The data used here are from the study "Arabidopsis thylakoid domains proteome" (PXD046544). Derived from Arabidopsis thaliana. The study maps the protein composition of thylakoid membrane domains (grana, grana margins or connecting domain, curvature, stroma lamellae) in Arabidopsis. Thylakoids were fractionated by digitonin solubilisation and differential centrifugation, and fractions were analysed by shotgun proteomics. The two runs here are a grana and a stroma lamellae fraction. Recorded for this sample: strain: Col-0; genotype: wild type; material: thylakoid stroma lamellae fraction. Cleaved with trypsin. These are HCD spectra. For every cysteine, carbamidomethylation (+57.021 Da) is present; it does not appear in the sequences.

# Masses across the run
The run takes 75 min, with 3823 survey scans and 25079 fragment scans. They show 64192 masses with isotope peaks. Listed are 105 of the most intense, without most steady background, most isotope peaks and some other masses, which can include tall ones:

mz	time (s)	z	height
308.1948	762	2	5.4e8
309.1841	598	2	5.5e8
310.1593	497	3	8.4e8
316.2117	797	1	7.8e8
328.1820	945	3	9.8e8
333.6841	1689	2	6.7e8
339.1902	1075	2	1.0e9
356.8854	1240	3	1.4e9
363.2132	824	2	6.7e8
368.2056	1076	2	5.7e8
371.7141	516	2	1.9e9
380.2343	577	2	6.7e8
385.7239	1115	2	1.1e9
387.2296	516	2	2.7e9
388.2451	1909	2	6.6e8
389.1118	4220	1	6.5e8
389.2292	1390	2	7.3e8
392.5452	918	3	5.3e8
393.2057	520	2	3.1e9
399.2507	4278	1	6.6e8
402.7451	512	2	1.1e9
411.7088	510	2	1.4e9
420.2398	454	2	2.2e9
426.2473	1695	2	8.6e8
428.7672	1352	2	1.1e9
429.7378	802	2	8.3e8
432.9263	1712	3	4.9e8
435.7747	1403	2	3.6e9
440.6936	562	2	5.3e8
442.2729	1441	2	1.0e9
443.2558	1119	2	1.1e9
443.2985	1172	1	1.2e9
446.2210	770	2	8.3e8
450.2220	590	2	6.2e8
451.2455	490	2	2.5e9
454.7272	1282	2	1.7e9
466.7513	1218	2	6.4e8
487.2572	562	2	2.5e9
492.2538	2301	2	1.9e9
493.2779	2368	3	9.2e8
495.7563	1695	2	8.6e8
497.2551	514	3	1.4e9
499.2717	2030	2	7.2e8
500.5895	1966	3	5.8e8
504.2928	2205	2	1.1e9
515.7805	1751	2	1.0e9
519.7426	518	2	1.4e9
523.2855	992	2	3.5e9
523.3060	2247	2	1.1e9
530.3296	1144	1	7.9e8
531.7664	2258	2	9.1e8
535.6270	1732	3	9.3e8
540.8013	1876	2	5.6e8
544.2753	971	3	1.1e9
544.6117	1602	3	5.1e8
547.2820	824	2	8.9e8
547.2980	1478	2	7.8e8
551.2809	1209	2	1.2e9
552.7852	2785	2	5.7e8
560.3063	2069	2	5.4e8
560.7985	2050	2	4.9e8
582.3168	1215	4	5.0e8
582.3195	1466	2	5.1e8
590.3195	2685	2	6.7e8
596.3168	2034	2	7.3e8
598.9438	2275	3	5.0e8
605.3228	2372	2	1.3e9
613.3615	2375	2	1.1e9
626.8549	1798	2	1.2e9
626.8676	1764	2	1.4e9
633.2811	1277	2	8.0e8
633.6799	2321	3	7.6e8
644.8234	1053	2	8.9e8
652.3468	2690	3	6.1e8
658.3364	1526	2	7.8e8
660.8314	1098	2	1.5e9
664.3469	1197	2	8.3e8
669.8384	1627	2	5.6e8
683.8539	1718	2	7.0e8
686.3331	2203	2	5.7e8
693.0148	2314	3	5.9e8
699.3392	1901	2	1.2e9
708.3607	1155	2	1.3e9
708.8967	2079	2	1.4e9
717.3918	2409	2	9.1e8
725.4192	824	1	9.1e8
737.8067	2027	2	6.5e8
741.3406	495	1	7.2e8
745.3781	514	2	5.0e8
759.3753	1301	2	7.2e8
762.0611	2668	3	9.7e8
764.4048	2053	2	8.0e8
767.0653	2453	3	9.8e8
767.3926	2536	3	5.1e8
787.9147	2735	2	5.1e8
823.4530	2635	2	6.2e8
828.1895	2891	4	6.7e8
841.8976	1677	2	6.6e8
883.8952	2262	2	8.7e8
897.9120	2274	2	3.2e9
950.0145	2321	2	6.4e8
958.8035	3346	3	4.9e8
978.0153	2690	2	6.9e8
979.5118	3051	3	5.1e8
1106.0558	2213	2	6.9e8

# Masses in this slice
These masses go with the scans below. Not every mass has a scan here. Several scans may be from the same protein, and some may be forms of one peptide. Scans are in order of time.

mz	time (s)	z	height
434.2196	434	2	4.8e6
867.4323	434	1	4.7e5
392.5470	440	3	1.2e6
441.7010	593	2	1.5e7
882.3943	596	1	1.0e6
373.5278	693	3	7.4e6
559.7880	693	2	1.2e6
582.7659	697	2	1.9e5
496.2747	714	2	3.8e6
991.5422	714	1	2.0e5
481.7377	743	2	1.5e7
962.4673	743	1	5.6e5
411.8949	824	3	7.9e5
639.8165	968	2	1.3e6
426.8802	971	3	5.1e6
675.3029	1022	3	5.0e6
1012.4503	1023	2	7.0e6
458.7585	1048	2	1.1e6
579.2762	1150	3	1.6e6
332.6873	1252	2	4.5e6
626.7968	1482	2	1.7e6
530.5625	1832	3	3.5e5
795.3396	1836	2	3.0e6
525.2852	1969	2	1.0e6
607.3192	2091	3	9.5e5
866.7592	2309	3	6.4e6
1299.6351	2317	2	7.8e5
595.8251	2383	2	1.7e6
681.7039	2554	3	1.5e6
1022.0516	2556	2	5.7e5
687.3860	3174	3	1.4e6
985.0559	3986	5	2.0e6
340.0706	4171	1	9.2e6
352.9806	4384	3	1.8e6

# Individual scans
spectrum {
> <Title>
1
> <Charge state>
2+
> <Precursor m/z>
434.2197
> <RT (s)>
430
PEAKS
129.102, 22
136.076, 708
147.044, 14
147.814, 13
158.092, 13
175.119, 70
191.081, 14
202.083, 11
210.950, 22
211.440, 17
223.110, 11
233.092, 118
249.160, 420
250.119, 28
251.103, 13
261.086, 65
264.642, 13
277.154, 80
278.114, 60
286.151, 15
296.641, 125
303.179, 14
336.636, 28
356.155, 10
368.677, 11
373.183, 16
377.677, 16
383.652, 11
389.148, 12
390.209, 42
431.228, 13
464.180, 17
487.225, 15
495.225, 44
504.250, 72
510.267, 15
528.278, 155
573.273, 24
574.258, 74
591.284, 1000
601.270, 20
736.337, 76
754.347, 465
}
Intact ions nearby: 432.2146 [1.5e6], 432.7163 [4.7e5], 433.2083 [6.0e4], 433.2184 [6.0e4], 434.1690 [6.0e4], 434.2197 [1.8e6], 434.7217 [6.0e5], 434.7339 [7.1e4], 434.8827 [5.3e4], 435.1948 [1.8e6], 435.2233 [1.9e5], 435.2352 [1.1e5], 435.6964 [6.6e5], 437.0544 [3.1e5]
Ion assignments:
m/z 175.119: y1
m/z 303.179: y2
m/z 390.209: y3
m/z 504.250: y4
m/z 591.284: y5
m/z 754.347: y6
m/z 377.677: y6^2+
m/z 277.154: b2
m/z 158.092: y1-NH3
m/z 286.151: y2-NH3
m/z 373.183: y3-NH3
m/z 487.225: y4-NH3
m/z 573.273: y5-H2O
m/z 574.258: y5-NH3
m/z 736.337: y6-H2O
m/z 249.160: a2
m/z 202.083: internal-SN
m/z 223.110: internal-YS-CO
m/z 233.092: internal-YS-H2O
m/z 251.103: internal-YS
m/z 136.076: imm Y
ID: IYSNSQR
Match confidence: 0.99
Other contenders: none
Source protein: Small ribosomal subunit protein uS8c (rps8, P56801)

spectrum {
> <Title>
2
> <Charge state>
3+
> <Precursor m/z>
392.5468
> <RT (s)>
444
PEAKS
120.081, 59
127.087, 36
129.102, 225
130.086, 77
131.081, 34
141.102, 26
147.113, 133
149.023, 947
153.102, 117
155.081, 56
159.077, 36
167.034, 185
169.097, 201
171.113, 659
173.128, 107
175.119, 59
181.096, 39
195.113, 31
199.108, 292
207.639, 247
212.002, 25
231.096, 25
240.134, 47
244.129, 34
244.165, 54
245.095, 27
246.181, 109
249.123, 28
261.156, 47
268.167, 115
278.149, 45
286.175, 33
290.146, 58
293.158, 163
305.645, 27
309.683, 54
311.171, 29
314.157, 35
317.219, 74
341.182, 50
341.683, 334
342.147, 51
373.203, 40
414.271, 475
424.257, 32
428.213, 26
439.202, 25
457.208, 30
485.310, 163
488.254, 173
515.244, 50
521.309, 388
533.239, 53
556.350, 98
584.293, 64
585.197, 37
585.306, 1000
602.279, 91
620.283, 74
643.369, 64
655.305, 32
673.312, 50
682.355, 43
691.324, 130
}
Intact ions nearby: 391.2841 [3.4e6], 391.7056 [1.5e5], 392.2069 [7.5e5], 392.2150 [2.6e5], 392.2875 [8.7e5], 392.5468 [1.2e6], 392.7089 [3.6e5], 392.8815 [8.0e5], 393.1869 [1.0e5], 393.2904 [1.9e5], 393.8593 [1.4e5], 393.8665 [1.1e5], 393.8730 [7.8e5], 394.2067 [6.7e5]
Ion assignments:
m/z 147.113: y1
m/z 246.181: y2
m/z 317.219: y3
m/z 414.271: y4
m/z 207.639: y4^2+
m/z 485.310: y5
m/z 556.350: y6
m/z 643.369: y7
m/z 620.283: b6
m/z 691.324: b7
m/z 129.102: y1-H2O
m/z 130.086: y1-NH3
m/z 341.182: b3-H2O
m/z 428.213: b4-H2O
m/z 515.244: b5-H2O
m/z 602.279: b6-H2O
m/z 673.312: b7-H2O
m/z 240.134: internal-AAP
m/z 268.167: internal-PAV
m/z 311.171: internal-AAPA
ID: KTESSSAAPAVK
Match confidence: 0.99
Other contenders: none
Source protein: Photosystem I reaction center subunit II-2, chloroplastic (PSAD2, Q9SA56)

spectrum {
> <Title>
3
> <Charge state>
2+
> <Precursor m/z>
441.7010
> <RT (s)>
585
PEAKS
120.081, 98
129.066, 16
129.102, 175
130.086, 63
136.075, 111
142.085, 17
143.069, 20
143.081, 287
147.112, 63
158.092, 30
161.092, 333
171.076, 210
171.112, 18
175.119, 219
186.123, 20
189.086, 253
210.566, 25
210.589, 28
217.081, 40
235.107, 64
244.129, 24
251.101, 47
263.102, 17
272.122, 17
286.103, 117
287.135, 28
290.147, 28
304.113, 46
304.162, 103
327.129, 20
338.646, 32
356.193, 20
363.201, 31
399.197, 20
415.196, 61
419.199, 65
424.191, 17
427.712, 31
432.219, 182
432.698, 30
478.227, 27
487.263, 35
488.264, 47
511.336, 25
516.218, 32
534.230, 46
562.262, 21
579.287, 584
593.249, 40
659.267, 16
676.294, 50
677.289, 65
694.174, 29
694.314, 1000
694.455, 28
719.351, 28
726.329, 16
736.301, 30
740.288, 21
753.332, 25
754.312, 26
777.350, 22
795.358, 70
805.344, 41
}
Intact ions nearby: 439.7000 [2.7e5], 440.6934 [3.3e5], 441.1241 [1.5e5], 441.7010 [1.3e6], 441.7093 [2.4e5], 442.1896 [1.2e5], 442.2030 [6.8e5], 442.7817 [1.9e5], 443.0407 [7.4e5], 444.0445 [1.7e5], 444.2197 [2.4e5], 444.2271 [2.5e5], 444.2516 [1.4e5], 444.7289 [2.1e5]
Ion assignments:
m/z 175.119: y1
m/z 304.162: y2
m/z 432.219: y3
m/z 579.287: y4
m/z 290.147: y4^2+
m/z 694.314: y5
m/z 795.358: y6
m/z 189.086: b2
m/z 304.113: b3
m/z 158.092: y1-NH3
m/z 287.135: y2-NH3
m/z 415.196: y3-NH3
m/z 562.262: y4-NH3
m/z 677.289: y5-NH3
m/z 777.350: y6-H2O
m/z 171.076: b2-H2O
m/z 286.103: b3-H2O
m/z 161.092: a2
m/z 432.698: precursor-H2O^2+
m/z 217.081: internal-TD
m/z 235.107: internal-DF-CO
m/z 263.102: internal-DF
m/z 120.081: imm F
ID: STDFQER
Match confidence: 0.99
Other contenders: none
Source protein: NAD(P)H-quinone oxidoreductase subunit J, chloroplastic (ndhJ, P56754)

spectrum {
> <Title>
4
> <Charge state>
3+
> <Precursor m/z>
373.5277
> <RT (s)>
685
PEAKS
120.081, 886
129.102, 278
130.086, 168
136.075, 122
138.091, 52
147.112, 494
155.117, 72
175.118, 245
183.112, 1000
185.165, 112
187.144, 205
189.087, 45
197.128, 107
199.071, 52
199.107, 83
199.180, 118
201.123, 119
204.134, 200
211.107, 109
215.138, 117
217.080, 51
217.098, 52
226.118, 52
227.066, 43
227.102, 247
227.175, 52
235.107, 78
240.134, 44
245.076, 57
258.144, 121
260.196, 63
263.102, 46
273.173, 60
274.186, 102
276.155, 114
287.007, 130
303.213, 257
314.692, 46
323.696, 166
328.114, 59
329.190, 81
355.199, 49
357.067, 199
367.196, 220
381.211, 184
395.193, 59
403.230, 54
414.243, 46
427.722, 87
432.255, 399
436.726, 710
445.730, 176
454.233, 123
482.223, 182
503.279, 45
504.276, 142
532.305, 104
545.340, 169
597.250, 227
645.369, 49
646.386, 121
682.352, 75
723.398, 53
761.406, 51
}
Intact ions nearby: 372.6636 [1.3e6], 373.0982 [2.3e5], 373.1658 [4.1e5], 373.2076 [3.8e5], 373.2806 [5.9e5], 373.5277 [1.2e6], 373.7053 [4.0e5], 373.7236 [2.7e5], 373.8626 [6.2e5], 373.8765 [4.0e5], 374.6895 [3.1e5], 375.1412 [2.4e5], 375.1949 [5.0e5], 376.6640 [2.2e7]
Ion assignments:
m/z 175.118: y1
m/z 303.213: y2
m/z 432.255: y3
m/z 545.340: y4
m/z 273.173: y4^2+
m/z 646.386: y5
m/z 323.696: y5^2+
m/z 761.406: y6
m/z 381.211: y6^2+
m/z 445.730: y7^2+
m/z 414.243: y3-H2O
m/z 314.692: y5-H2O^2+
m/z 436.726: y7-H2O^2+
m/z 211.107: b2-H2O
m/z 201.123: a2
ID: EVEDTIEKR
Match confidence: 0.99
Other contenders: none
Source protein: hypothetical protein (AXX17_At1g48980, A0A178W6Q7)

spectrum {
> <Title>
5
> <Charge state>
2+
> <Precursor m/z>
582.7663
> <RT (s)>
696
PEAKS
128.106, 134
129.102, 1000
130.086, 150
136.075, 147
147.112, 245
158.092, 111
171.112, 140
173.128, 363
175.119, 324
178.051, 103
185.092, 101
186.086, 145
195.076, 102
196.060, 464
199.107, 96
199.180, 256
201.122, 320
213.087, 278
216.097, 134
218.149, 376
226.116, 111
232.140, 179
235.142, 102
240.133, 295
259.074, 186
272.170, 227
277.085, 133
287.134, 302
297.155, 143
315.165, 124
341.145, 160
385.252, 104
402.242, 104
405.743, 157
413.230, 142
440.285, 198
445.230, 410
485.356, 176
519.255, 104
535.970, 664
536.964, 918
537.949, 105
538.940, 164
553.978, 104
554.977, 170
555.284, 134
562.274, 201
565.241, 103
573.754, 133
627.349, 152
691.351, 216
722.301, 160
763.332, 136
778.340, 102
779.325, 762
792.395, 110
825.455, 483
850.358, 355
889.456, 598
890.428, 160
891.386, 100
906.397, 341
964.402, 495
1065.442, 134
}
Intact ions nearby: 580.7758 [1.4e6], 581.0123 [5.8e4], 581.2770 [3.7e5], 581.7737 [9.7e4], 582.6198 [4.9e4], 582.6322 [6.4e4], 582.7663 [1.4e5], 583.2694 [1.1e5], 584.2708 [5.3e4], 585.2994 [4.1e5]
Ion assignments:
m/z 175.119: y1
m/z 232.140: y2
m/z 402.242: y4
m/z 562.274: y5
m/z 722.301: y6
m/z 779.325: y7
m/z 850.358: y8
m/z 964.402: y9
m/z 1065.442: y10
m/z 201.122: b2
m/z 315.165: b3
m/z 158.092: y1-NH3
m/z 297.155: b3-H2O
m/z 173.128: a2
m/z 573.754: precursor-H2O^2+
m/z 287.134: internal-TNA
ID: VTNAGCCGIGR
Match confidence: 0.99
Other contenders: none
Source protein: GDSL esterase/lipase At1g29670 (At1g29670, Q9C7N4)

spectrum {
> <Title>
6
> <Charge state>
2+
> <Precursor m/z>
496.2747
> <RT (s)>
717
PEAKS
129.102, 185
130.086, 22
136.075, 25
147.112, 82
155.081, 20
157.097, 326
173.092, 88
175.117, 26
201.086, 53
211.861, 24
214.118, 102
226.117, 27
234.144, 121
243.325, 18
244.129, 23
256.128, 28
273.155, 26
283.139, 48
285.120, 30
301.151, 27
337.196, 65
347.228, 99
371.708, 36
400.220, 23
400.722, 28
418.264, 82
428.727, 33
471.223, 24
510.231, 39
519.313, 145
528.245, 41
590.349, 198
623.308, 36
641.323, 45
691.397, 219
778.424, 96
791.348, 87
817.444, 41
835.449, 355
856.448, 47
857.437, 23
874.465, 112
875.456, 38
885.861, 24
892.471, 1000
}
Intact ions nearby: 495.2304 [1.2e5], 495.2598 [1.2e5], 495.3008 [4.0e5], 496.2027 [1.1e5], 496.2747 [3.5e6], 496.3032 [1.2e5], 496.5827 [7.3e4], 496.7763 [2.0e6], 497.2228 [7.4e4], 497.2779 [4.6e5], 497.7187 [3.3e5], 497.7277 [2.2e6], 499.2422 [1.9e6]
Ion assignments:
m/z 147.112: y1
m/z 234.144: y2
m/z 347.228: y3
m/z 418.264: y4
m/z 519.313: y5
m/z 590.349: y6
m/z 691.397: y7
m/z 778.424: y8
m/z 835.449: y9
m/z 892.471: y10
m/z 157.097: b2
m/z 214.118: b3
m/z 301.151: b4
m/z 130.086: y1-NH3
m/z 337.196: y7-H2O^2+
m/z 817.444: y9-H2O
m/z 874.465: y10-H2O
m/z 283.139: b4-H2O
m/z 129.102: a2
m/z 273.155: a4
m/z 155.081: internal-TA-H2O
m/z 173.092: internal-TA
m/z 226.117: internal-ATA-H2O
m/z 244.129: internal-ATA
ID: VGGSTATALSK
Match confidence: 0.99
Other contenders: none
Source protein: At1g50450/F11F12_20 (At1g50450, Q94BZ0)

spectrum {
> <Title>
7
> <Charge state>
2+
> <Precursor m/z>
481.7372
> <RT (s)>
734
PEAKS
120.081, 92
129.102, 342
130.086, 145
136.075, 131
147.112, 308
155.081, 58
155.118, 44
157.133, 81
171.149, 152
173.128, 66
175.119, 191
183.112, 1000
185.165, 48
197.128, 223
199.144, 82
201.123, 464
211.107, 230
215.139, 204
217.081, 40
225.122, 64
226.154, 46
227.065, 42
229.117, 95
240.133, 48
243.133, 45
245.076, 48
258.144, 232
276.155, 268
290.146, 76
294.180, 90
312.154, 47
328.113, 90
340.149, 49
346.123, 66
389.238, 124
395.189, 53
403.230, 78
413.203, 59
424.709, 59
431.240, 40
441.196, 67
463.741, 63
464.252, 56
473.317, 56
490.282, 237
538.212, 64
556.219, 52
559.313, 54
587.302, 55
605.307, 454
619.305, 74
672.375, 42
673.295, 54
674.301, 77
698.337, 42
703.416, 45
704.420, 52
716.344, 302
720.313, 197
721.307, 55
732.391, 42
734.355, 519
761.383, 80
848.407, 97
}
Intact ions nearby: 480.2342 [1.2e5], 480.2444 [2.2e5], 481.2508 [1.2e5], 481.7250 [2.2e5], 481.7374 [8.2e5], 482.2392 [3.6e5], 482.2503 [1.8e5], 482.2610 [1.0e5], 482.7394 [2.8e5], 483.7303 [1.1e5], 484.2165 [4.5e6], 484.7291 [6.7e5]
Relative to scan 4, the neutral mass is about 156.10 Da lighter. Shifted by that mass: scan 4's y2 to 147.112 (y1 here), y3 to 276.155 (y2 here), y4 to 389.238 (y3 here), y5 to 490.282 (y4 here), y6 to 605.307 (y5 here).
Ion assignments:
m/z 147.112: y1
m/z 276.155: y2
m/z 389.238: y3
m/z 490.282: y4
m/z 605.307: y5
m/z 734.355: y6
m/z 229.117: b2
m/z 129.102: y1-H2O
m/z 130.086: y1-NH3
m/z 258.144: y2-H2O
m/z 587.302: y5-H2O
m/z 716.344: y6-H2O
m/z 211.107: b2-H2O
m/z 340.149: b3-H2O
m/z 556.219: b5-H2O
m/z 201.123: a2
m/z 197.128: internal-TI-H2O
m/z 215.139: internal-TI
m/z 217.081: internal-DT
m/z 225.122: internal-IE-H2O
m/z 227.065: internal-ED-H2O
m/z 243.133: internal-IE
m/z 245.076: internal-ED
m/z 328.113: internal-EDT-H2O
m/z 346.123: internal-EDT
ID: EVEDTIEK
Match confidence: 0.99
Other contenders: none
Source protein: hypothetical protein (AXX17_At1g48980, A0A178W6Q7)

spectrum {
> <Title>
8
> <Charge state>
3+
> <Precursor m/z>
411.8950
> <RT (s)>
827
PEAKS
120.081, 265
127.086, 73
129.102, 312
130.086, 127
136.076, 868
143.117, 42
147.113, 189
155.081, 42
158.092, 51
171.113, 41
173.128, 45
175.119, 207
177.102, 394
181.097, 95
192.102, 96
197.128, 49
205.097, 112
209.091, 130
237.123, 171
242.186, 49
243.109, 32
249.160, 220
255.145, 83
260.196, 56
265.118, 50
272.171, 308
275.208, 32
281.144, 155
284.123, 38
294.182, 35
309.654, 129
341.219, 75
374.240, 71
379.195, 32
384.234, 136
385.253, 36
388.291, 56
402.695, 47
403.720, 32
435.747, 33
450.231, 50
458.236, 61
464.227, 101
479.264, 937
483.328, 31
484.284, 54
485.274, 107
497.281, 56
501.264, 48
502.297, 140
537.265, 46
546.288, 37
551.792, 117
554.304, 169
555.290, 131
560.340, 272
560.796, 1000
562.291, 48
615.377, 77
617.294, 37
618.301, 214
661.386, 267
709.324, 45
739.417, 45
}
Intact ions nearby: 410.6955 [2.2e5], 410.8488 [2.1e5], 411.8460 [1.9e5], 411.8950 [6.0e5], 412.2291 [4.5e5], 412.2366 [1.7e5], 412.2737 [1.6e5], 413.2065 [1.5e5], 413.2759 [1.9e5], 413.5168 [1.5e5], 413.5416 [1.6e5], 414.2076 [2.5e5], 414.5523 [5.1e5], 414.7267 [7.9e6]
Ion assignments:
m/z 175.119: y1
m/z 272.171: y2
m/z 385.253: y3
m/z 435.747: y7^2+
m/z 479.264: y8^2+
m/z 560.796: y9^2+
m/z 158.092: y1-NH3
m/z 255.145: y2-NH3
m/z 739.417: y6-NH3
m/z 551.792: y9-H2O^2+
m/z 249.160: a2
m/z 136.076: imm Y
ID: IYSNSQRIPR
Match confidence: 0.99
Other contenders: none
Source protein: Small ribosomal subunit protein uS8c (rps8, P56801)

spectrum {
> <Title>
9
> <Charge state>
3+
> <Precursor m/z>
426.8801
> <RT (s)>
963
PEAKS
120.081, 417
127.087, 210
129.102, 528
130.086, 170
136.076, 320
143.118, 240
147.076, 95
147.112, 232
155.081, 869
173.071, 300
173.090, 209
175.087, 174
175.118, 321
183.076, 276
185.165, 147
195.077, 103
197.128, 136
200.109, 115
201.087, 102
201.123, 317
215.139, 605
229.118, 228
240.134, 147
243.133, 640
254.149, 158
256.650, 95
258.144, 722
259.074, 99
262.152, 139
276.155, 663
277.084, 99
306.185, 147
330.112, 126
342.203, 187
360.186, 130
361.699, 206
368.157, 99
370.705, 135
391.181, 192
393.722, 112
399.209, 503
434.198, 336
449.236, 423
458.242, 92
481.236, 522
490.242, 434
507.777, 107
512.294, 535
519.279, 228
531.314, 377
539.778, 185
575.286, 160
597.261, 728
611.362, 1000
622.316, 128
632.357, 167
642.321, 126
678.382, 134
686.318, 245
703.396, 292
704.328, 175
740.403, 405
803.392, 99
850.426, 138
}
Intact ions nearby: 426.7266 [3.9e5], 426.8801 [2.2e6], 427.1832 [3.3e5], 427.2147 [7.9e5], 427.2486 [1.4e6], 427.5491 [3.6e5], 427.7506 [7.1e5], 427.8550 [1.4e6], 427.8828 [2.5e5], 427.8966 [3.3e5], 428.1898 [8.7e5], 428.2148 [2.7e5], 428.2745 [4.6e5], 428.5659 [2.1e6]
Ion assignments:
m/z 147.112: y1
m/z 276.155: y2
m/z 391.181: y3
m/z 519.279: y4
m/z 632.357: y5
m/z 703.396: y6
m/z 850.426: y7
m/z 490.242: y8^2+
m/z 539.778: y9^2+
m/z 360.186: y9^3+
m/z 575.286: y10^2+
m/z 201.087: b2
m/z 129.102: y1-H2O
m/z 130.086: y1-NH3
m/z 258.144: y2-H2O
m/z 458.242: y8-CH4SO^2+
m/z 481.236: y8-H2O^2+
m/z 507.777: y9-CH4SO^2+
m/z 183.076: b2-H2O
m/z 173.090: a2
ID: EAVEM[Oxidation]ALKDEK
Match confidence: 0.99
Other contenders: none
Source protein: hypothetical protein (At5g48790, A0A178UIU7)

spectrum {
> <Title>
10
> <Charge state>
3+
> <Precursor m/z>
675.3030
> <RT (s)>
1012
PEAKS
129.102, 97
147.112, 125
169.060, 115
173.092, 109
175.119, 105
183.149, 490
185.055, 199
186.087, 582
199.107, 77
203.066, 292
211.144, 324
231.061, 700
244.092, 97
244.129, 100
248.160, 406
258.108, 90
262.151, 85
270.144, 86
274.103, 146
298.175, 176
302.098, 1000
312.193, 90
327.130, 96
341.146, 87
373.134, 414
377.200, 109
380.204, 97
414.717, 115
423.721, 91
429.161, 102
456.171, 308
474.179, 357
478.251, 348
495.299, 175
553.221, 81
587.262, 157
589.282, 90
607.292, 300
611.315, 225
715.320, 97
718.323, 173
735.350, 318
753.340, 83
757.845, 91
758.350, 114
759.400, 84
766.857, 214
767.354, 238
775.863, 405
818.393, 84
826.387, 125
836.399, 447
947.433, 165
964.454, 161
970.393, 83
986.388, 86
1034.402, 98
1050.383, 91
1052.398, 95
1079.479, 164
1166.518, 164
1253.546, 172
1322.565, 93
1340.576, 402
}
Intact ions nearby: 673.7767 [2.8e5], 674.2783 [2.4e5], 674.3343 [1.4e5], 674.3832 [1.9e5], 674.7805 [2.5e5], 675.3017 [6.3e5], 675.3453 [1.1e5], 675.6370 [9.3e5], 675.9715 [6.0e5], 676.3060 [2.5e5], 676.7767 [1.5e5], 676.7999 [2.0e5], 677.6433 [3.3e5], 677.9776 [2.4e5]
Ion assignments:
m/z 147.112: y1
m/z 248.160: y2
m/z 377.200: y3
m/z 478.251: y4
m/z 607.292: y5
m/z 735.350: y6
m/z 836.399: y7
m/z 964.454: y8
m/z 1079.479: y9
m/z 1166.518: y10
m/z 1253.546: y11
m/z 1340.576: y12
m/z 775.863: y14^2+
m/z 826.387: y15^2+
m/z 231.061: b2
m/z 302.098: b3
m/z 373.134: b4
m/z 474.179: b5
m/z 129.102: y1-H2O
m/z 589.282: y5-H2O
m/z 718.323: y6-NH3
m/z 818.393: y7-H2O
m/z 947.433: y8-NH3
m/z 1322.565: y12-H2O
m/z 766.857: y14-H2O^2+
m/z 767.354: y14-NH3^2+
m/z 456.171: b5-H2O
m/z 553.221: b6-H2O
m/z 753.340: b8-H2O
m/z 203.066: a2
m/z 274.103: a3
m/z 173.092: internal-AT
m/z 183.149: internal-PL-CO
m/z 199.107: internal-TP
m/z 211.144: internal-PL
m/z 244.092: internal-DQ
m/z 244.129: internal-AAT
m/z 258.108: internal-QE
m/z 270.144: internal-ATP
m/z 298.175: internal-PLS
m/z 312.193: internal-TPL
m/z 587.262: internal-PLSSSD
ID: DDAATPLSSSDQTQETETK
Match confidence: 0.99
Other contenders: none
Source protein: hypothetical protein (AXX17_At1g48980, A0A178W6Q7)

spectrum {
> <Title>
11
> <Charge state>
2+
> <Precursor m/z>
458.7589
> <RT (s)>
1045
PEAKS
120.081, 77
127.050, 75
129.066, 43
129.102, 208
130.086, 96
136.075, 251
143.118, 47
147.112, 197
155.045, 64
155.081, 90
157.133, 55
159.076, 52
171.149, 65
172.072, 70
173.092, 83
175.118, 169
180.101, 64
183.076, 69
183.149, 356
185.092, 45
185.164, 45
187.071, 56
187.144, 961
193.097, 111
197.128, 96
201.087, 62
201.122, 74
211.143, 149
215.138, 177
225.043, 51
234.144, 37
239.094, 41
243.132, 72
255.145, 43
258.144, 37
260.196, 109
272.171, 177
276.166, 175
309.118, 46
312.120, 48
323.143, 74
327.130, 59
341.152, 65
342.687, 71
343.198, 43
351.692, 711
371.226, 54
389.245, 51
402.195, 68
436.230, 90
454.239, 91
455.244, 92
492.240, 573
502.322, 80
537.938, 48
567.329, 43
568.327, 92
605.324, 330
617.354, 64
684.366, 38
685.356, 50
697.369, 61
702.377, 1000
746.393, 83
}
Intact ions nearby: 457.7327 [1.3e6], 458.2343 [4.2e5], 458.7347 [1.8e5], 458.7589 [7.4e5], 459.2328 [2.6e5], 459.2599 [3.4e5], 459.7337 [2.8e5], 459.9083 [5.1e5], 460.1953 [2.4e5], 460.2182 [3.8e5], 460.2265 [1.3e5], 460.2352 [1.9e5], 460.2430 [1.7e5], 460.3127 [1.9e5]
Ion assignments:
m/z 175.118: y1
m/z 276.166: y2
m/z 492.240: y4
m/z 605.324: y5
m/z 702.377: y6
m/z 351.692: y6^2+
m/z 215.138: b2
m/z 684.366: y6-H2O
m/z 685.356: y6-NH3
m/z 342.687: y6-H2O^2+
m/z 197.128: b2-H2O
m/z 187.144: a2
m/z 183.149: internal-IP-CO
m/z 201.122: internal-LS
m/z 211.143: internal-IP
ID: TIPLSETR
Match confidence: 0.98
Other contenders: none
Source protein: Initiation factor 4F subunit (DUF1350) (T18D12_110, Q9M236)

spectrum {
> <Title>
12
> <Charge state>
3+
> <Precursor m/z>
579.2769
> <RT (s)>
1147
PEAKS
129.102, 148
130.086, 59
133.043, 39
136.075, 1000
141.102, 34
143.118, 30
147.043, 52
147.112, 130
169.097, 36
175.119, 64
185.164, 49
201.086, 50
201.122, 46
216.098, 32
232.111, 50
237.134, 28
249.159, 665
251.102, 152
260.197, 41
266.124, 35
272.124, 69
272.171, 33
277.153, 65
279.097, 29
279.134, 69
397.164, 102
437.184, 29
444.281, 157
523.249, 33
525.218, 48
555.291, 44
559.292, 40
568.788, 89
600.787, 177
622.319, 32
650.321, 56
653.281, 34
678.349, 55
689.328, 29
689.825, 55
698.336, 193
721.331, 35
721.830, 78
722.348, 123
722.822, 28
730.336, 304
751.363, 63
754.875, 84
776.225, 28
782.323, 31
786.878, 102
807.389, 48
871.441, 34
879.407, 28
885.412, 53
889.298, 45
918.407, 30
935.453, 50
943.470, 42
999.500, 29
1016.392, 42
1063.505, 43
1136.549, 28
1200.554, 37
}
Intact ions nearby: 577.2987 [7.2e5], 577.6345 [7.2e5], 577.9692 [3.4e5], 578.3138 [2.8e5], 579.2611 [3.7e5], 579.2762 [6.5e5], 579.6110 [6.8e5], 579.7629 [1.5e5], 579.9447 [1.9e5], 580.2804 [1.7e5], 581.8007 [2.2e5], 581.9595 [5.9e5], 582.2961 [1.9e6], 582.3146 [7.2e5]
Ion assignments:
m/z 147.112: y1
m/z 260.197: y2
m/z 444.281: y4
m/z 678.349: y6
m/z 807.389: y7
m/z 935.453: y8
m/z 1063.505: y9
m/z 600.787: y10^2+
m/z 650.321: y11^2+
m/z 730.336: y12^2+
m/z 786.878: y13^2+
m/z 277.153: b2
m/z 437.184: b3
m/z 129.102: y1-H2O
m/z 130.086: y1-NH3
m/z 523.249: y9-H2O^2+
m/z 568.788: y10-CH4SO^2+
m/z 698.336: y12-CH4SO^2+
m/z 721.331: y12-H2O^2+
m/z 754.875: y13-CH4SO^2+
m/z 249.159: a2
m/z 201.122: internal-SL
m/z 237.134: internal-VH
m/z 266.124: internal-HQ
m/z 397.164: internal-CVH
m/z 133.043: imm C(cam)
m/z 136.075: imm Y
ID: YICVHQQESM[Oxidation]PSLK
Match confidence: 0.99
Other contenders: none
Source protein: hypothetical protein (At5g48790, A0A178UIU7)

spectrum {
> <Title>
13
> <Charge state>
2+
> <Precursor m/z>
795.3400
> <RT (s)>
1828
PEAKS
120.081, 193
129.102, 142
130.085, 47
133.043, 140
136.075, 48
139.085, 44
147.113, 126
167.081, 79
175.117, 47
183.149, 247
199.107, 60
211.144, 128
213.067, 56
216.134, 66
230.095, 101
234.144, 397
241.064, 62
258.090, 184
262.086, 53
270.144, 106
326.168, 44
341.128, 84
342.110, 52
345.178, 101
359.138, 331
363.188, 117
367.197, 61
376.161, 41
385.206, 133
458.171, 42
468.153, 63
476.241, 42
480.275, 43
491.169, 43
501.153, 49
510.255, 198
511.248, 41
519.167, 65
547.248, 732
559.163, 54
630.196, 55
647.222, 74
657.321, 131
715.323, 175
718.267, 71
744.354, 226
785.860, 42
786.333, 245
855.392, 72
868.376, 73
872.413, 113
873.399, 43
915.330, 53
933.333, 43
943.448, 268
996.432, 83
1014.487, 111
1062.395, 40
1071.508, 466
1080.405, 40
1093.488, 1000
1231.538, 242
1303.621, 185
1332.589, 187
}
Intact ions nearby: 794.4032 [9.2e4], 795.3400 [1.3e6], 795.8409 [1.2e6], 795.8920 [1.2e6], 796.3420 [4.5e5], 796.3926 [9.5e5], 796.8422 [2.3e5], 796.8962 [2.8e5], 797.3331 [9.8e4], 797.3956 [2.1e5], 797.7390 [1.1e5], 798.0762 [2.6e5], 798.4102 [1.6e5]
Ion assignments:
m/z 147.113: y1
m/z 234.144: y2
m/z 363.188: y3
m/z 510.255: y4
m/z 657.321: y5
m/z 744.354: y6
m/z 872.413: y7
m/z 943.448: y8
m/z 1014.487: y9
m/z 1071.508: y10
m/z 1231.538: y11
m/z 1332.589: y12
m/z 715.323: y13^2+
m/z 258.090: b2
m/z 359.138: b3
m/z 519.167: b4
m/z 647.222: b6
m/z 718.267: b7
m/z 129.102: y1-H2O
m/z 130.085: y1-NH3
m/z 216.134: y2-H2O
m/z 345.178: y3-H2O
m/z 855.392: y7-NH3
m/z 341.128: b3-H2O
m/z 501.153: b4-H2O
m/z 133.043: a1
m/z 230.095: a2
m/z 786.333: precursor-H2O^2+
m/z 199.107: internal-PT
m/z 262.086: internal-TC
m/z 120.081: imm F
ID: CPTCGAAQSFFESK
Match confidence: 0.99
Other contenders: none
Source protein: hypothetical protein (AXX17_At1g48980, A0A178W6Q7)
Another precursor seems to contribute: SSLPIPGAYNDETAR/2 at m/z 795.89, with y1 175.117, b4 385.206, y7 868.376, y9 996.432, y10 1093.488, y12 1303.621

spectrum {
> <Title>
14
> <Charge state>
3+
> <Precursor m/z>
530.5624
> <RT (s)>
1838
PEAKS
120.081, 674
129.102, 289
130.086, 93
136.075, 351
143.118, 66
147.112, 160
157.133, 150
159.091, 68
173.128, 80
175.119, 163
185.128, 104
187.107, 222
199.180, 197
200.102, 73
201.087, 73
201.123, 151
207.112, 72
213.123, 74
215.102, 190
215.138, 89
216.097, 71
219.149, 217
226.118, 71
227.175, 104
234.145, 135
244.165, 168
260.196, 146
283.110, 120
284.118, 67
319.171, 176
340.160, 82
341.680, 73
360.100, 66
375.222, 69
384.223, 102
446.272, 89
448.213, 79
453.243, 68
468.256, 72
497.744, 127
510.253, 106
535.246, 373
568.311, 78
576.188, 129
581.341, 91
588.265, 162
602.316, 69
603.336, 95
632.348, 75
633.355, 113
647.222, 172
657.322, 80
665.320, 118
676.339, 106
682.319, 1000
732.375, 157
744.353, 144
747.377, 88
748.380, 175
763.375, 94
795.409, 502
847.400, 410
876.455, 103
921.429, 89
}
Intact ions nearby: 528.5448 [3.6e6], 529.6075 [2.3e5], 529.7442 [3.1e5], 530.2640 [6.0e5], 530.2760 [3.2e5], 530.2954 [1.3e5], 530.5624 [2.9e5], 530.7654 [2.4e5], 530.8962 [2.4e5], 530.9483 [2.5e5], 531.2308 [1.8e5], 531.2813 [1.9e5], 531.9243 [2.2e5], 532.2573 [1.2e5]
The same neutral mass as scan 13, at another charge and at about the same time. The peaks in common include that scan's b6, y1, y2, y4, y5 and y6.
Ion assignments:
m/z 147.112: y1
m/z 234.145: y2
m/z 510.253: y4
m/z 657.322: y5
m/z 744.353: y6
m/z 576.188: b5
m/z 647.222: b6
m/z 129.102: y1-H2O
m/z 130.086: y1-NH3
m/z 120.081: imm F
ID: CPTCGAAQSFFESK
Match confidence: 0.99
Other contenders: none
Source protein: hypothetical protein (AXX17_At1g48980, A0A178W6Q7)

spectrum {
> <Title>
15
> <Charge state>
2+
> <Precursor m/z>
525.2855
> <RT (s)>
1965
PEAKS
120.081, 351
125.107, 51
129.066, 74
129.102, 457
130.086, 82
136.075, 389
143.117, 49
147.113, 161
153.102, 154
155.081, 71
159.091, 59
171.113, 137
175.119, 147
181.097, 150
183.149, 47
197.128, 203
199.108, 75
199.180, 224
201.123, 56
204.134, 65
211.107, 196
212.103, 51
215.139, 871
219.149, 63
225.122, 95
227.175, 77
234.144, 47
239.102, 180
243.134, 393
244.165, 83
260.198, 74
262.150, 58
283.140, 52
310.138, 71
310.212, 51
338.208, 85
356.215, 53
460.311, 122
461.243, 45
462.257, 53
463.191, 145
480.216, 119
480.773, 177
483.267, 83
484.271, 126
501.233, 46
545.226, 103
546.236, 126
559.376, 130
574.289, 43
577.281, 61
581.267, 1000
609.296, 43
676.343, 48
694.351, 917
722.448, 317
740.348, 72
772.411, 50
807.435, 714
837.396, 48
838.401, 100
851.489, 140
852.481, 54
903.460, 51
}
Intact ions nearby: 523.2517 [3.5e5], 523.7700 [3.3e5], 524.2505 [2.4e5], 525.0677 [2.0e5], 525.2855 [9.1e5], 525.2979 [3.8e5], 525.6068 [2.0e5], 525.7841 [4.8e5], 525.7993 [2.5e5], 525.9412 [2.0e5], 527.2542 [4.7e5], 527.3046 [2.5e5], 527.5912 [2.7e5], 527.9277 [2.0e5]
Ion assignments:
m/z 175.119: y1
m/z 262.150: y2
m/z 480.216: y3
m/z 581.267: y4
m/z 694.351: y5
m/z 807.435: y6
m/z 243.134: b2
m/z 356.215: b3
m/z 463.191: y3-NH3
m/z 676.343: y5-H2O
m/z 225.122: b2-H2O
m/z 338.208: b3-H2O
m/z 215.139: a2
m/z 199.180: internal-II-CO
m/z 227.175: internal-II
m/z 159.091: imm W
ID: EIIITW[Dioxidation]SR
Match confidence: 0.90
Other contenders: none
Source protein: Small ribosomal subunit protein uS19c (rps19, P56808)

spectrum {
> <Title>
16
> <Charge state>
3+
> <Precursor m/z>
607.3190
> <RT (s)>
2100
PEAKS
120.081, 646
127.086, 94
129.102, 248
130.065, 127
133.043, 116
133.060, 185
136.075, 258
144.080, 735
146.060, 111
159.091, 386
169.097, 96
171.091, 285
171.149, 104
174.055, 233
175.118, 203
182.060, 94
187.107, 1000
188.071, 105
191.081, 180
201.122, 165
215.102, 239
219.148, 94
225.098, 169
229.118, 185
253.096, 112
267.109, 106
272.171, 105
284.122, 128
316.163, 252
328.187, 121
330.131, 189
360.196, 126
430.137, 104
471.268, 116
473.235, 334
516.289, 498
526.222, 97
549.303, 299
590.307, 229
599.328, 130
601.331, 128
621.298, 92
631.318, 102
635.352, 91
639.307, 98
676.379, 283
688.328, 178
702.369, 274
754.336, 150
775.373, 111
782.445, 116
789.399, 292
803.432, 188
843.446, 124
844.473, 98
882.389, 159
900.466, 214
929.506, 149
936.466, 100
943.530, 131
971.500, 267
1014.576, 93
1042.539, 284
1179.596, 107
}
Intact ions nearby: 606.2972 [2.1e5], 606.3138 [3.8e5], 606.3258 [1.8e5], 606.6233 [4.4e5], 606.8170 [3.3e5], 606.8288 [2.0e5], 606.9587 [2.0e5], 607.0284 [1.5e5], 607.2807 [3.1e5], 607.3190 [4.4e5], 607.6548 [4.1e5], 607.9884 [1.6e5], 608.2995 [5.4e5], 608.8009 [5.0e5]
Ion assignments:
m/z 175.118: y1
m/z 272.171: y2
m/z 471.268: y4
m/z 599.328: y5
m/z 843.446: y7
m/z 900.466: y8
m/z 971.500: y9
m/z 1042.539: y10
m/z 1179.596: y11
m/z 590.307: y11^2+
m/z 803.432: y15^2+
m/z 215.102: b2
m/z 330.131: b3
m/z 631.318: y12-NH3^2+
m/z 187.107: a2
m/z 328.187: internal-VDL
m/z 120.081: imm F
ID: DVDLVVHAAGPFQQAPR
Match confidence: 0.99
Other contenders: none
Source protein: At1g50450/F11F12_20 (At1g50450, Q94BZ0)

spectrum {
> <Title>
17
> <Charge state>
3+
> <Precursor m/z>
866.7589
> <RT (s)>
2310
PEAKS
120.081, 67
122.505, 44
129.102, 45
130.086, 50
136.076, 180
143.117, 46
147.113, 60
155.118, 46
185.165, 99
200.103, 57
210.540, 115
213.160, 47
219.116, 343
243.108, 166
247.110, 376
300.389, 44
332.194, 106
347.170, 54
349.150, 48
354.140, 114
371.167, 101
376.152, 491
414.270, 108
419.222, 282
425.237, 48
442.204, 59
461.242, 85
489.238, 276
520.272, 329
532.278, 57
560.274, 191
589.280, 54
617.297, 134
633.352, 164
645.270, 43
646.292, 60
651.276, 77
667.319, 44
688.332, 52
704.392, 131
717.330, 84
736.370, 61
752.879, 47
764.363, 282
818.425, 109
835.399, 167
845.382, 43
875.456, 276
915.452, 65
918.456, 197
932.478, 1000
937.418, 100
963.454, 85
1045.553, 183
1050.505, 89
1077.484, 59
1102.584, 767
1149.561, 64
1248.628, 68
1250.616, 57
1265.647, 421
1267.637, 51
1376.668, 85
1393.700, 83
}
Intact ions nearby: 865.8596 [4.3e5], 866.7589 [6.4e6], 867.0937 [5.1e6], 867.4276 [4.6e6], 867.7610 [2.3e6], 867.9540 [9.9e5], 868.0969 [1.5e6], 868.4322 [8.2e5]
Ion assignments:
m/z 147.113: y1
m/z 332.194: y3
m/z 419.222: y4
m/z 520.272: y5
m/z 633.352: y6
m/z 704.392: y7
m/z 818.425: y8
m/z 875.456: y9
m/z 932.478: y10
m/z 1045.553: y11
m/z 1102.584: y12
m/z 1265.647: y13
m/z 1393.700: y14
m/z 247.110: b2
m/z 376.152: b3
m/z 489.238: b4
m/z 560.274: b5
m/z 617.297: b6
m/z 764.363: b7
m/z 835.399: b8
m/z 963.454: b9
m/z 129.102: y1-H2O
m/z 130.086: y1-NH3
m/z 915.452: y10-NH3
m/z 1248.628: y13-NH3
m/z 1376.668: y14-NH3
m/z 752.879: y15-NH3^2+
m/z 425.237: b4-CH4SO
m/z 219.116: a2
m/z 461.242: a4
m/z 532.278: a5
m/z 736.370: a7
m/z 200.103: internal-AQ
m/z 243.108: internal-QN
m/z 347.170: internal-FAQ
m/z 349.150: internal-QYG
m/z 371.167: internal-QNQ
m/z 442.204: internal-AQNQ
m/z 120.081: imm F
m/z 136.076: imm Y
ID: M[Oxidation]VEIAGFAQNQQYGLGGNALTSGQK
Match confidence: 0.99
Other contenders: none
Source protein: hypothetical protein (AXX17_At1g48980, A0A178W6Q7)

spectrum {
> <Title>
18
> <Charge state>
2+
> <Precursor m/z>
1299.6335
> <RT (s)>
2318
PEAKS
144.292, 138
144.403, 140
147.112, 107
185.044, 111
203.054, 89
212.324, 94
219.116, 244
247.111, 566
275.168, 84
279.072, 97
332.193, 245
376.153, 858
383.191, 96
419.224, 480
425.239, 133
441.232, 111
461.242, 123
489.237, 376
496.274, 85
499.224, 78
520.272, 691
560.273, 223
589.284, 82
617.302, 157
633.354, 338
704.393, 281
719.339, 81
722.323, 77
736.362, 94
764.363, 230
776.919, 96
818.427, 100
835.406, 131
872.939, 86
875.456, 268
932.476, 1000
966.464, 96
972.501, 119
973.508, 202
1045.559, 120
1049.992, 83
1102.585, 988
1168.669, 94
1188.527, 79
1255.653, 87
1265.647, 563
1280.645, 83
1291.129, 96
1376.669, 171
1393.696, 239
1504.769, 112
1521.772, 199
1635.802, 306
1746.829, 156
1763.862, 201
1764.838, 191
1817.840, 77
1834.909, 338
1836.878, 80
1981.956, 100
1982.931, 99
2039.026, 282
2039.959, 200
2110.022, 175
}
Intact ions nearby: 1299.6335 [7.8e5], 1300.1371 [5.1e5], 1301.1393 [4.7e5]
Same neutral mass as scan 17, at another charge and at about the same time. The peaks in common include scan 17's y7, y8, y9, y10, y11, y12, y13 and y14.
Ion assignments:
m/z 147.112: y1
m/z 275.168: y2
m/z 332.193: y3
m/z 419.224: y4
m/z 520.272: y5
m/z 633.354: y6
m/z 704.393: y7
m/z 818.427: y8
m/z 875.456: y9
m/z 932.476: y10
m/z 1045.559: y11
m/z 1102.585: y12
m/z 1265.647: y13
m/z 1393.696: y14
m/z 1521.772: y15
m/z 1635.802: y16
m/z 1763.862: y17
m/z 1834.909: y18
m/z 1981.956: y19
m/z 2110.022: y21
m/z 247.111: b2
m/z 376.153: b3
m/z 489.237: b4
m/z 560.273: b5
m/z 617.302: b6
m/z 764.363: b7
m/z 835.406: b8
m/z 1376.669: y14-NH3
m/z 1746.829: y17-NH3
m/z 425.239: b4-CH4SO
m/z 496.274: b5-CH4SO
m/z 1188.527: b11-NH3
m/z 219.116: a2
m/z 461.242: a4
m/z 1291.129: precursor-NH3^2+
m/z 499.224: internal-QNQQ
ID: M[Oxidation]VEIAGFAQNQQYGLGGNALTSGQK
Match confidence: 0.99
Other contenders: none
Source protein: hypothetical protein (AXX17_At1g48980, A0A178W6Q7)

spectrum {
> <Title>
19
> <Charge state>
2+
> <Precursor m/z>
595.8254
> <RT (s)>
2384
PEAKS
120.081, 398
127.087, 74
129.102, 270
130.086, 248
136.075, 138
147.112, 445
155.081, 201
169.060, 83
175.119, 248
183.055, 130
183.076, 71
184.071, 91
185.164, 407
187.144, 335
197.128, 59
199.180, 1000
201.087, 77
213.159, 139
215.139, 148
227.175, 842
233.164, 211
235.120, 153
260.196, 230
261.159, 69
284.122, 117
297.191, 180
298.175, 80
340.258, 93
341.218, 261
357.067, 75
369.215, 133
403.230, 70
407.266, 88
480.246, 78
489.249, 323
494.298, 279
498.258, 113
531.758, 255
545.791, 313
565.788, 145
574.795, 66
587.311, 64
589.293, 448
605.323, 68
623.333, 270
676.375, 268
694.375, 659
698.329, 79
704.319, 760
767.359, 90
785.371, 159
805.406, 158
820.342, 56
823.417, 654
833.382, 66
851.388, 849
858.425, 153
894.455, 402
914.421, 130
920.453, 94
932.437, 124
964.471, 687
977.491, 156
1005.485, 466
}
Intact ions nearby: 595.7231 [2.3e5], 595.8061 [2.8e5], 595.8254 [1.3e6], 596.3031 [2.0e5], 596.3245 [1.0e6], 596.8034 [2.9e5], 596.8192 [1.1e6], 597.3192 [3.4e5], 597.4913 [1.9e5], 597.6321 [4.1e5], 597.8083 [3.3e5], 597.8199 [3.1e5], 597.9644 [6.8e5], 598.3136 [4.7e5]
Ion assignments:
m/z 175.119: y1
m/z 403.230: y3
m/z 589.293: y5
m/z 704.319: y6
m/z 851.388: y7
m/z 964.471: y8
m/z 227.175: b2
m/z 340.258: b3
m/z 833.382: y7-H2O
m/z 199.180: a2
m/z 587.311: precursor-NH3^2+
m/z 120.081: imm F
ID: LIIFN[Deamidated]GELDR
Match confidence: 0.99
Other contenders: none
Source protein: hypothetical protein (At5g48790, A0A178UIU7)

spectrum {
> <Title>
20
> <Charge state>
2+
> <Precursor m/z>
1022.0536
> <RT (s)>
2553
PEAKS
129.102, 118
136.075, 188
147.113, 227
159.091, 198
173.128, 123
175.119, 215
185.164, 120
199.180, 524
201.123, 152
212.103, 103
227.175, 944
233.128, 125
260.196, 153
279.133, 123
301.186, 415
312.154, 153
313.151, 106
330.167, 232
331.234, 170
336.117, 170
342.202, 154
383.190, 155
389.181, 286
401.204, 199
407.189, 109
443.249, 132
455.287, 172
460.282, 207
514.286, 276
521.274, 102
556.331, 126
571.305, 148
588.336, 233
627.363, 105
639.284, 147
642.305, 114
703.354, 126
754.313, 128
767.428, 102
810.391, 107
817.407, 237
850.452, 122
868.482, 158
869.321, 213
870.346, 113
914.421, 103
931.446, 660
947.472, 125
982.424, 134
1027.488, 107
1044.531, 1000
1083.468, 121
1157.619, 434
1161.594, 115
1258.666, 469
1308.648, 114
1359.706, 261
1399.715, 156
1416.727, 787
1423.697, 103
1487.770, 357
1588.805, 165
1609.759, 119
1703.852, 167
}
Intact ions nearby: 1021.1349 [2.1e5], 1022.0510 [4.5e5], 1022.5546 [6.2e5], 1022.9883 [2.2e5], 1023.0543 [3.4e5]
Ion assignments:
m/z 147.113: y1
m/z 260.196: y2
m/z 331.234: y3
m/z 460.282: y4
m/z 588.336: y5
m/z 703.354: y6
m/z 817.407: y7
m/z 931.446: y8
m/z 1044.531: y9
m/z 1157.619: y10
m/z 1258.666: y11
m/z 1359.706: y12
m/z 1416.727: y13
m/z 1487.770: y14
m/z 1588.805: y15
m/z 1703.852: y16
m/z 227.175: b2
m/z 455.287: b4
m/z 556.331: b5
m/z 627.363: b6
m/z 129.102: y1-H2O
m/z 443.249: y4-NH3
m/z 571.305: y5-NH3
m/z 914.421: y8-NH3
m/z 1027.488: y9-NH3
m/z 1399.715: y13-NH3
m/z 767.428: b8-H2O
m/z 868.482: b9-H2O
m/z 199.180: a2
m/z 312.154: internal-LDT-H2O
m/z 330.167: internal-LDT
m/z 342.202: internal-LLD
m/z 401.204: internal-LDTA
ID: LLLDTAGTTILNNDQEALK
Match confidence: 0.99
Other contenders: none
Source protein: Initiation factor 4F subunit (DUF1350) (T18D12_110, Q9M236)

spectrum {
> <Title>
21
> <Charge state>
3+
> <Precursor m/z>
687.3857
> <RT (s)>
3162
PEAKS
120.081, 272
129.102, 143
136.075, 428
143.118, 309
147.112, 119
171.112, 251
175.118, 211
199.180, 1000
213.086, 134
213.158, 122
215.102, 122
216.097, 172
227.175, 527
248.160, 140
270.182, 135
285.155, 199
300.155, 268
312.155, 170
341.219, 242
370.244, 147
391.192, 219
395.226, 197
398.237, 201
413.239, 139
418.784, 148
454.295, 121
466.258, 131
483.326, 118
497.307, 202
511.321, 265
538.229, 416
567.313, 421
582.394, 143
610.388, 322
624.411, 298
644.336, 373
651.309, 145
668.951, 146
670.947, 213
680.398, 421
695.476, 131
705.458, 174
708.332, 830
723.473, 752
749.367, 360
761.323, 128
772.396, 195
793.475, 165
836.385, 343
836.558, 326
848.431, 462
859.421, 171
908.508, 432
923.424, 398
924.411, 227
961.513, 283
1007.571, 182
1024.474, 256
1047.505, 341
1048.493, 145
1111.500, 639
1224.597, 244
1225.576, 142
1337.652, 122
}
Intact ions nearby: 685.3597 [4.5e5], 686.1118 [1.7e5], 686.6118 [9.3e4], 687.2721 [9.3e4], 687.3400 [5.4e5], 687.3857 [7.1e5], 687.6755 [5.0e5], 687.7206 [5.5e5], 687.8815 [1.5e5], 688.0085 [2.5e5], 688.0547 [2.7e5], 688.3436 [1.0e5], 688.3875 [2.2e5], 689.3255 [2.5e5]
Ion assignments:
m/z 175.118: y1
m/z 391.192: y3
m/z 538.229: y4
m/z 651.309: y5
m/z 708.332: y6
m/z 836.385: y7
m/z 923.424: y8
m/z 1024.474: y9
m/z 1111.500: y10
m/z 1224.597: y11
m/z 1337.652: y12
m/z 227.175: b2
m/z 341.219: b4
m/z 454.295: b5
m/z 511.321: b6
m/z 624.411: b7
m/z 723.473: b8
m/z 836.558: b9
m/z 644.336: y6-CH4SO
m/z 772.396: y7-CH4SO
m/z 859.421: y8-CH4SO
m/z 1047.505: y10-CH4SO
m/z 705.458: b8-H2O
m/z 199.180: a2
m/z 483.326: a6
m/z 695.476: a8
m/z 143.118: internal-LG-CO
m/z 171.112: internal-LG
m/z 213.158: internal-IV
m/z 216.097: internal-SQ
m/z 270.182: internal-GIV
m/z 285.155: internal-GGIG
ID: ILGGIGIVILSTSQGIM[Oxidation]TDR
Match confidence: 0.99
Other contenders: none
Source protein: Small ribosomal subunit protein uS8c (rps8, P56801)
Another precursor seems to contribute: ETVSQTDYEVDLITAFTK/3 at m/z 687.34, with y1 147.112, y2 248.160, y3 395.226, y5 567.313, y6 680.398, b7 761.323, y7 793.475, y8 908.508, y9 1007.571

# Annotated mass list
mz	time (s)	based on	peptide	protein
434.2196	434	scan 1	IYSNSQR	rps8
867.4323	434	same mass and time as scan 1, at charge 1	IYSNSQR	rps8
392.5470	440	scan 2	KTESSSAAPAVK	PSAD2
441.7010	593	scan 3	STDFQER	ndhJ
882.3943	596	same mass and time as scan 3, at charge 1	STDFQER	ndhJ
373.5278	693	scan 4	EVEDTIEKR	hypothetical protein (A0A178W6Q7)
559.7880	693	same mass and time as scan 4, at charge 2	EVEDTIEKR	hypothetical protein (A0A178W6Q7)
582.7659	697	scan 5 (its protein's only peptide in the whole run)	VTNAGCCGIGR	At1g29670 (rests on one peptide)
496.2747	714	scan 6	VGGSTATALSK	At1g50450/F11F12_20 (Q94BZ0)
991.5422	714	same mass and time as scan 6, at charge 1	VGGSTATALSK	At1g50450/F11F12_20 (Q94BZ0)
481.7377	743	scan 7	EVEDTIEK	hypothetical protein (A0A178W6Q7)
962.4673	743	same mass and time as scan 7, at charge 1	EVEDTIEK	hypothetical protein (A0A178W6Q7)
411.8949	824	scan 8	IYSNSQRIPR	rps8
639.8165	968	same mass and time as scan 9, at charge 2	EAVEM[Oxidation]ALKDEK	hypothetical protein (A0A178UIU7)
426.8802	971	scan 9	EAVEM[Oxidation]ALKDEK	hypothetical protein (A0A178UIU7)
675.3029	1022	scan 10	DDAATPLSSSDQTQETETK	hypothetical protein (A0A178W6Q7)
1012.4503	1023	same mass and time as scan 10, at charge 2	DDAATPLSSSDQTQETETK	hypothetical protein (A0A178W6Q7)
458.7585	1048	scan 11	TIPLSETR	Initiation factor 4F subunit (DUF1350) (Q9M236)
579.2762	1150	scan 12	YICVHQQESM[Oxidation]PSLK	hypothetical protein (A0A178UIU7)
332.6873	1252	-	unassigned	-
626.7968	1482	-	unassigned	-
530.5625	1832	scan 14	CPTCGAAQSFFESK	hypothetical protein (A0A178W6Q7)
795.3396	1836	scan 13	CPTCGAAQSFFESK	hypothetical protein (A0A178W6Q7)
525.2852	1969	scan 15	EIIITW[Dioxidation]SR	rps19
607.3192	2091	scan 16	DVDLVVHAAGPFQQAPR	At1g50450/F11F12_20 (Q94BZ0)
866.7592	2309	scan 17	M[Oxidation]VEIAGFAQNQQYGLGGNALTSGQK	hypothetical protein (A0A178W6Q7)
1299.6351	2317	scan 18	M[Oxidation]VEIAGFAQNQQYGLGGNALTSGQK	hypothetical protein (A0A178W6Q7)
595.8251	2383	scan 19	LIIFN[Deamidated]GELDR	hypothetical protein (A0A178UIU7)
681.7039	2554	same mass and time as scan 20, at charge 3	LLLDTAGTTILNNDQEALK	Initiation factor 4F subunit (DUF1350) (Q9M236)
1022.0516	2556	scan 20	LLLDTAGTTILNNDQEALK	Initiation factor 4F subunit (DUF1350) (Q9M236)
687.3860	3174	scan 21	ILGGIGIVILSTSQGIM[Oxidation]TDR	rps8
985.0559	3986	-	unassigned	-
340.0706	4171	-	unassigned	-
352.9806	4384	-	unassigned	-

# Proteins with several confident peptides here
- Scans 1, 8 and 21: 3 peptides of Small ribosomal subunit protein uS8c (rps8, P56801). These scans cover residues 89-118 of its 134 residues.
- Scans 4, 7, 10, 13, 14, 17 and 18: 5 peptides of hypothetical protein (AXX17_At1g48980, A0A178W6Q7). These scans cover residues 59-86 and 135-173 of its 195 residues.
- Scans 6 and 16: 2 peptides of At1g50450/F11F12_20 (At1g50450, Q94BZ0). These scans cover residues 50-60 and 107-123 of its 428 residues.
- Scans 9, 12 and 19: 3 peptides of hypothetical protein (At5g48790, A0A178UIU7). These scans cover residues 80-90, 224-233 and 293-306 of its 316 residues.
- Scans 11 and 20: 2 peptides of Initiation factor 4F subunit (DUF1350) (T18D12_110, Q9M236). These scans cover residues 222-240 and 351-358 of its 373 residues.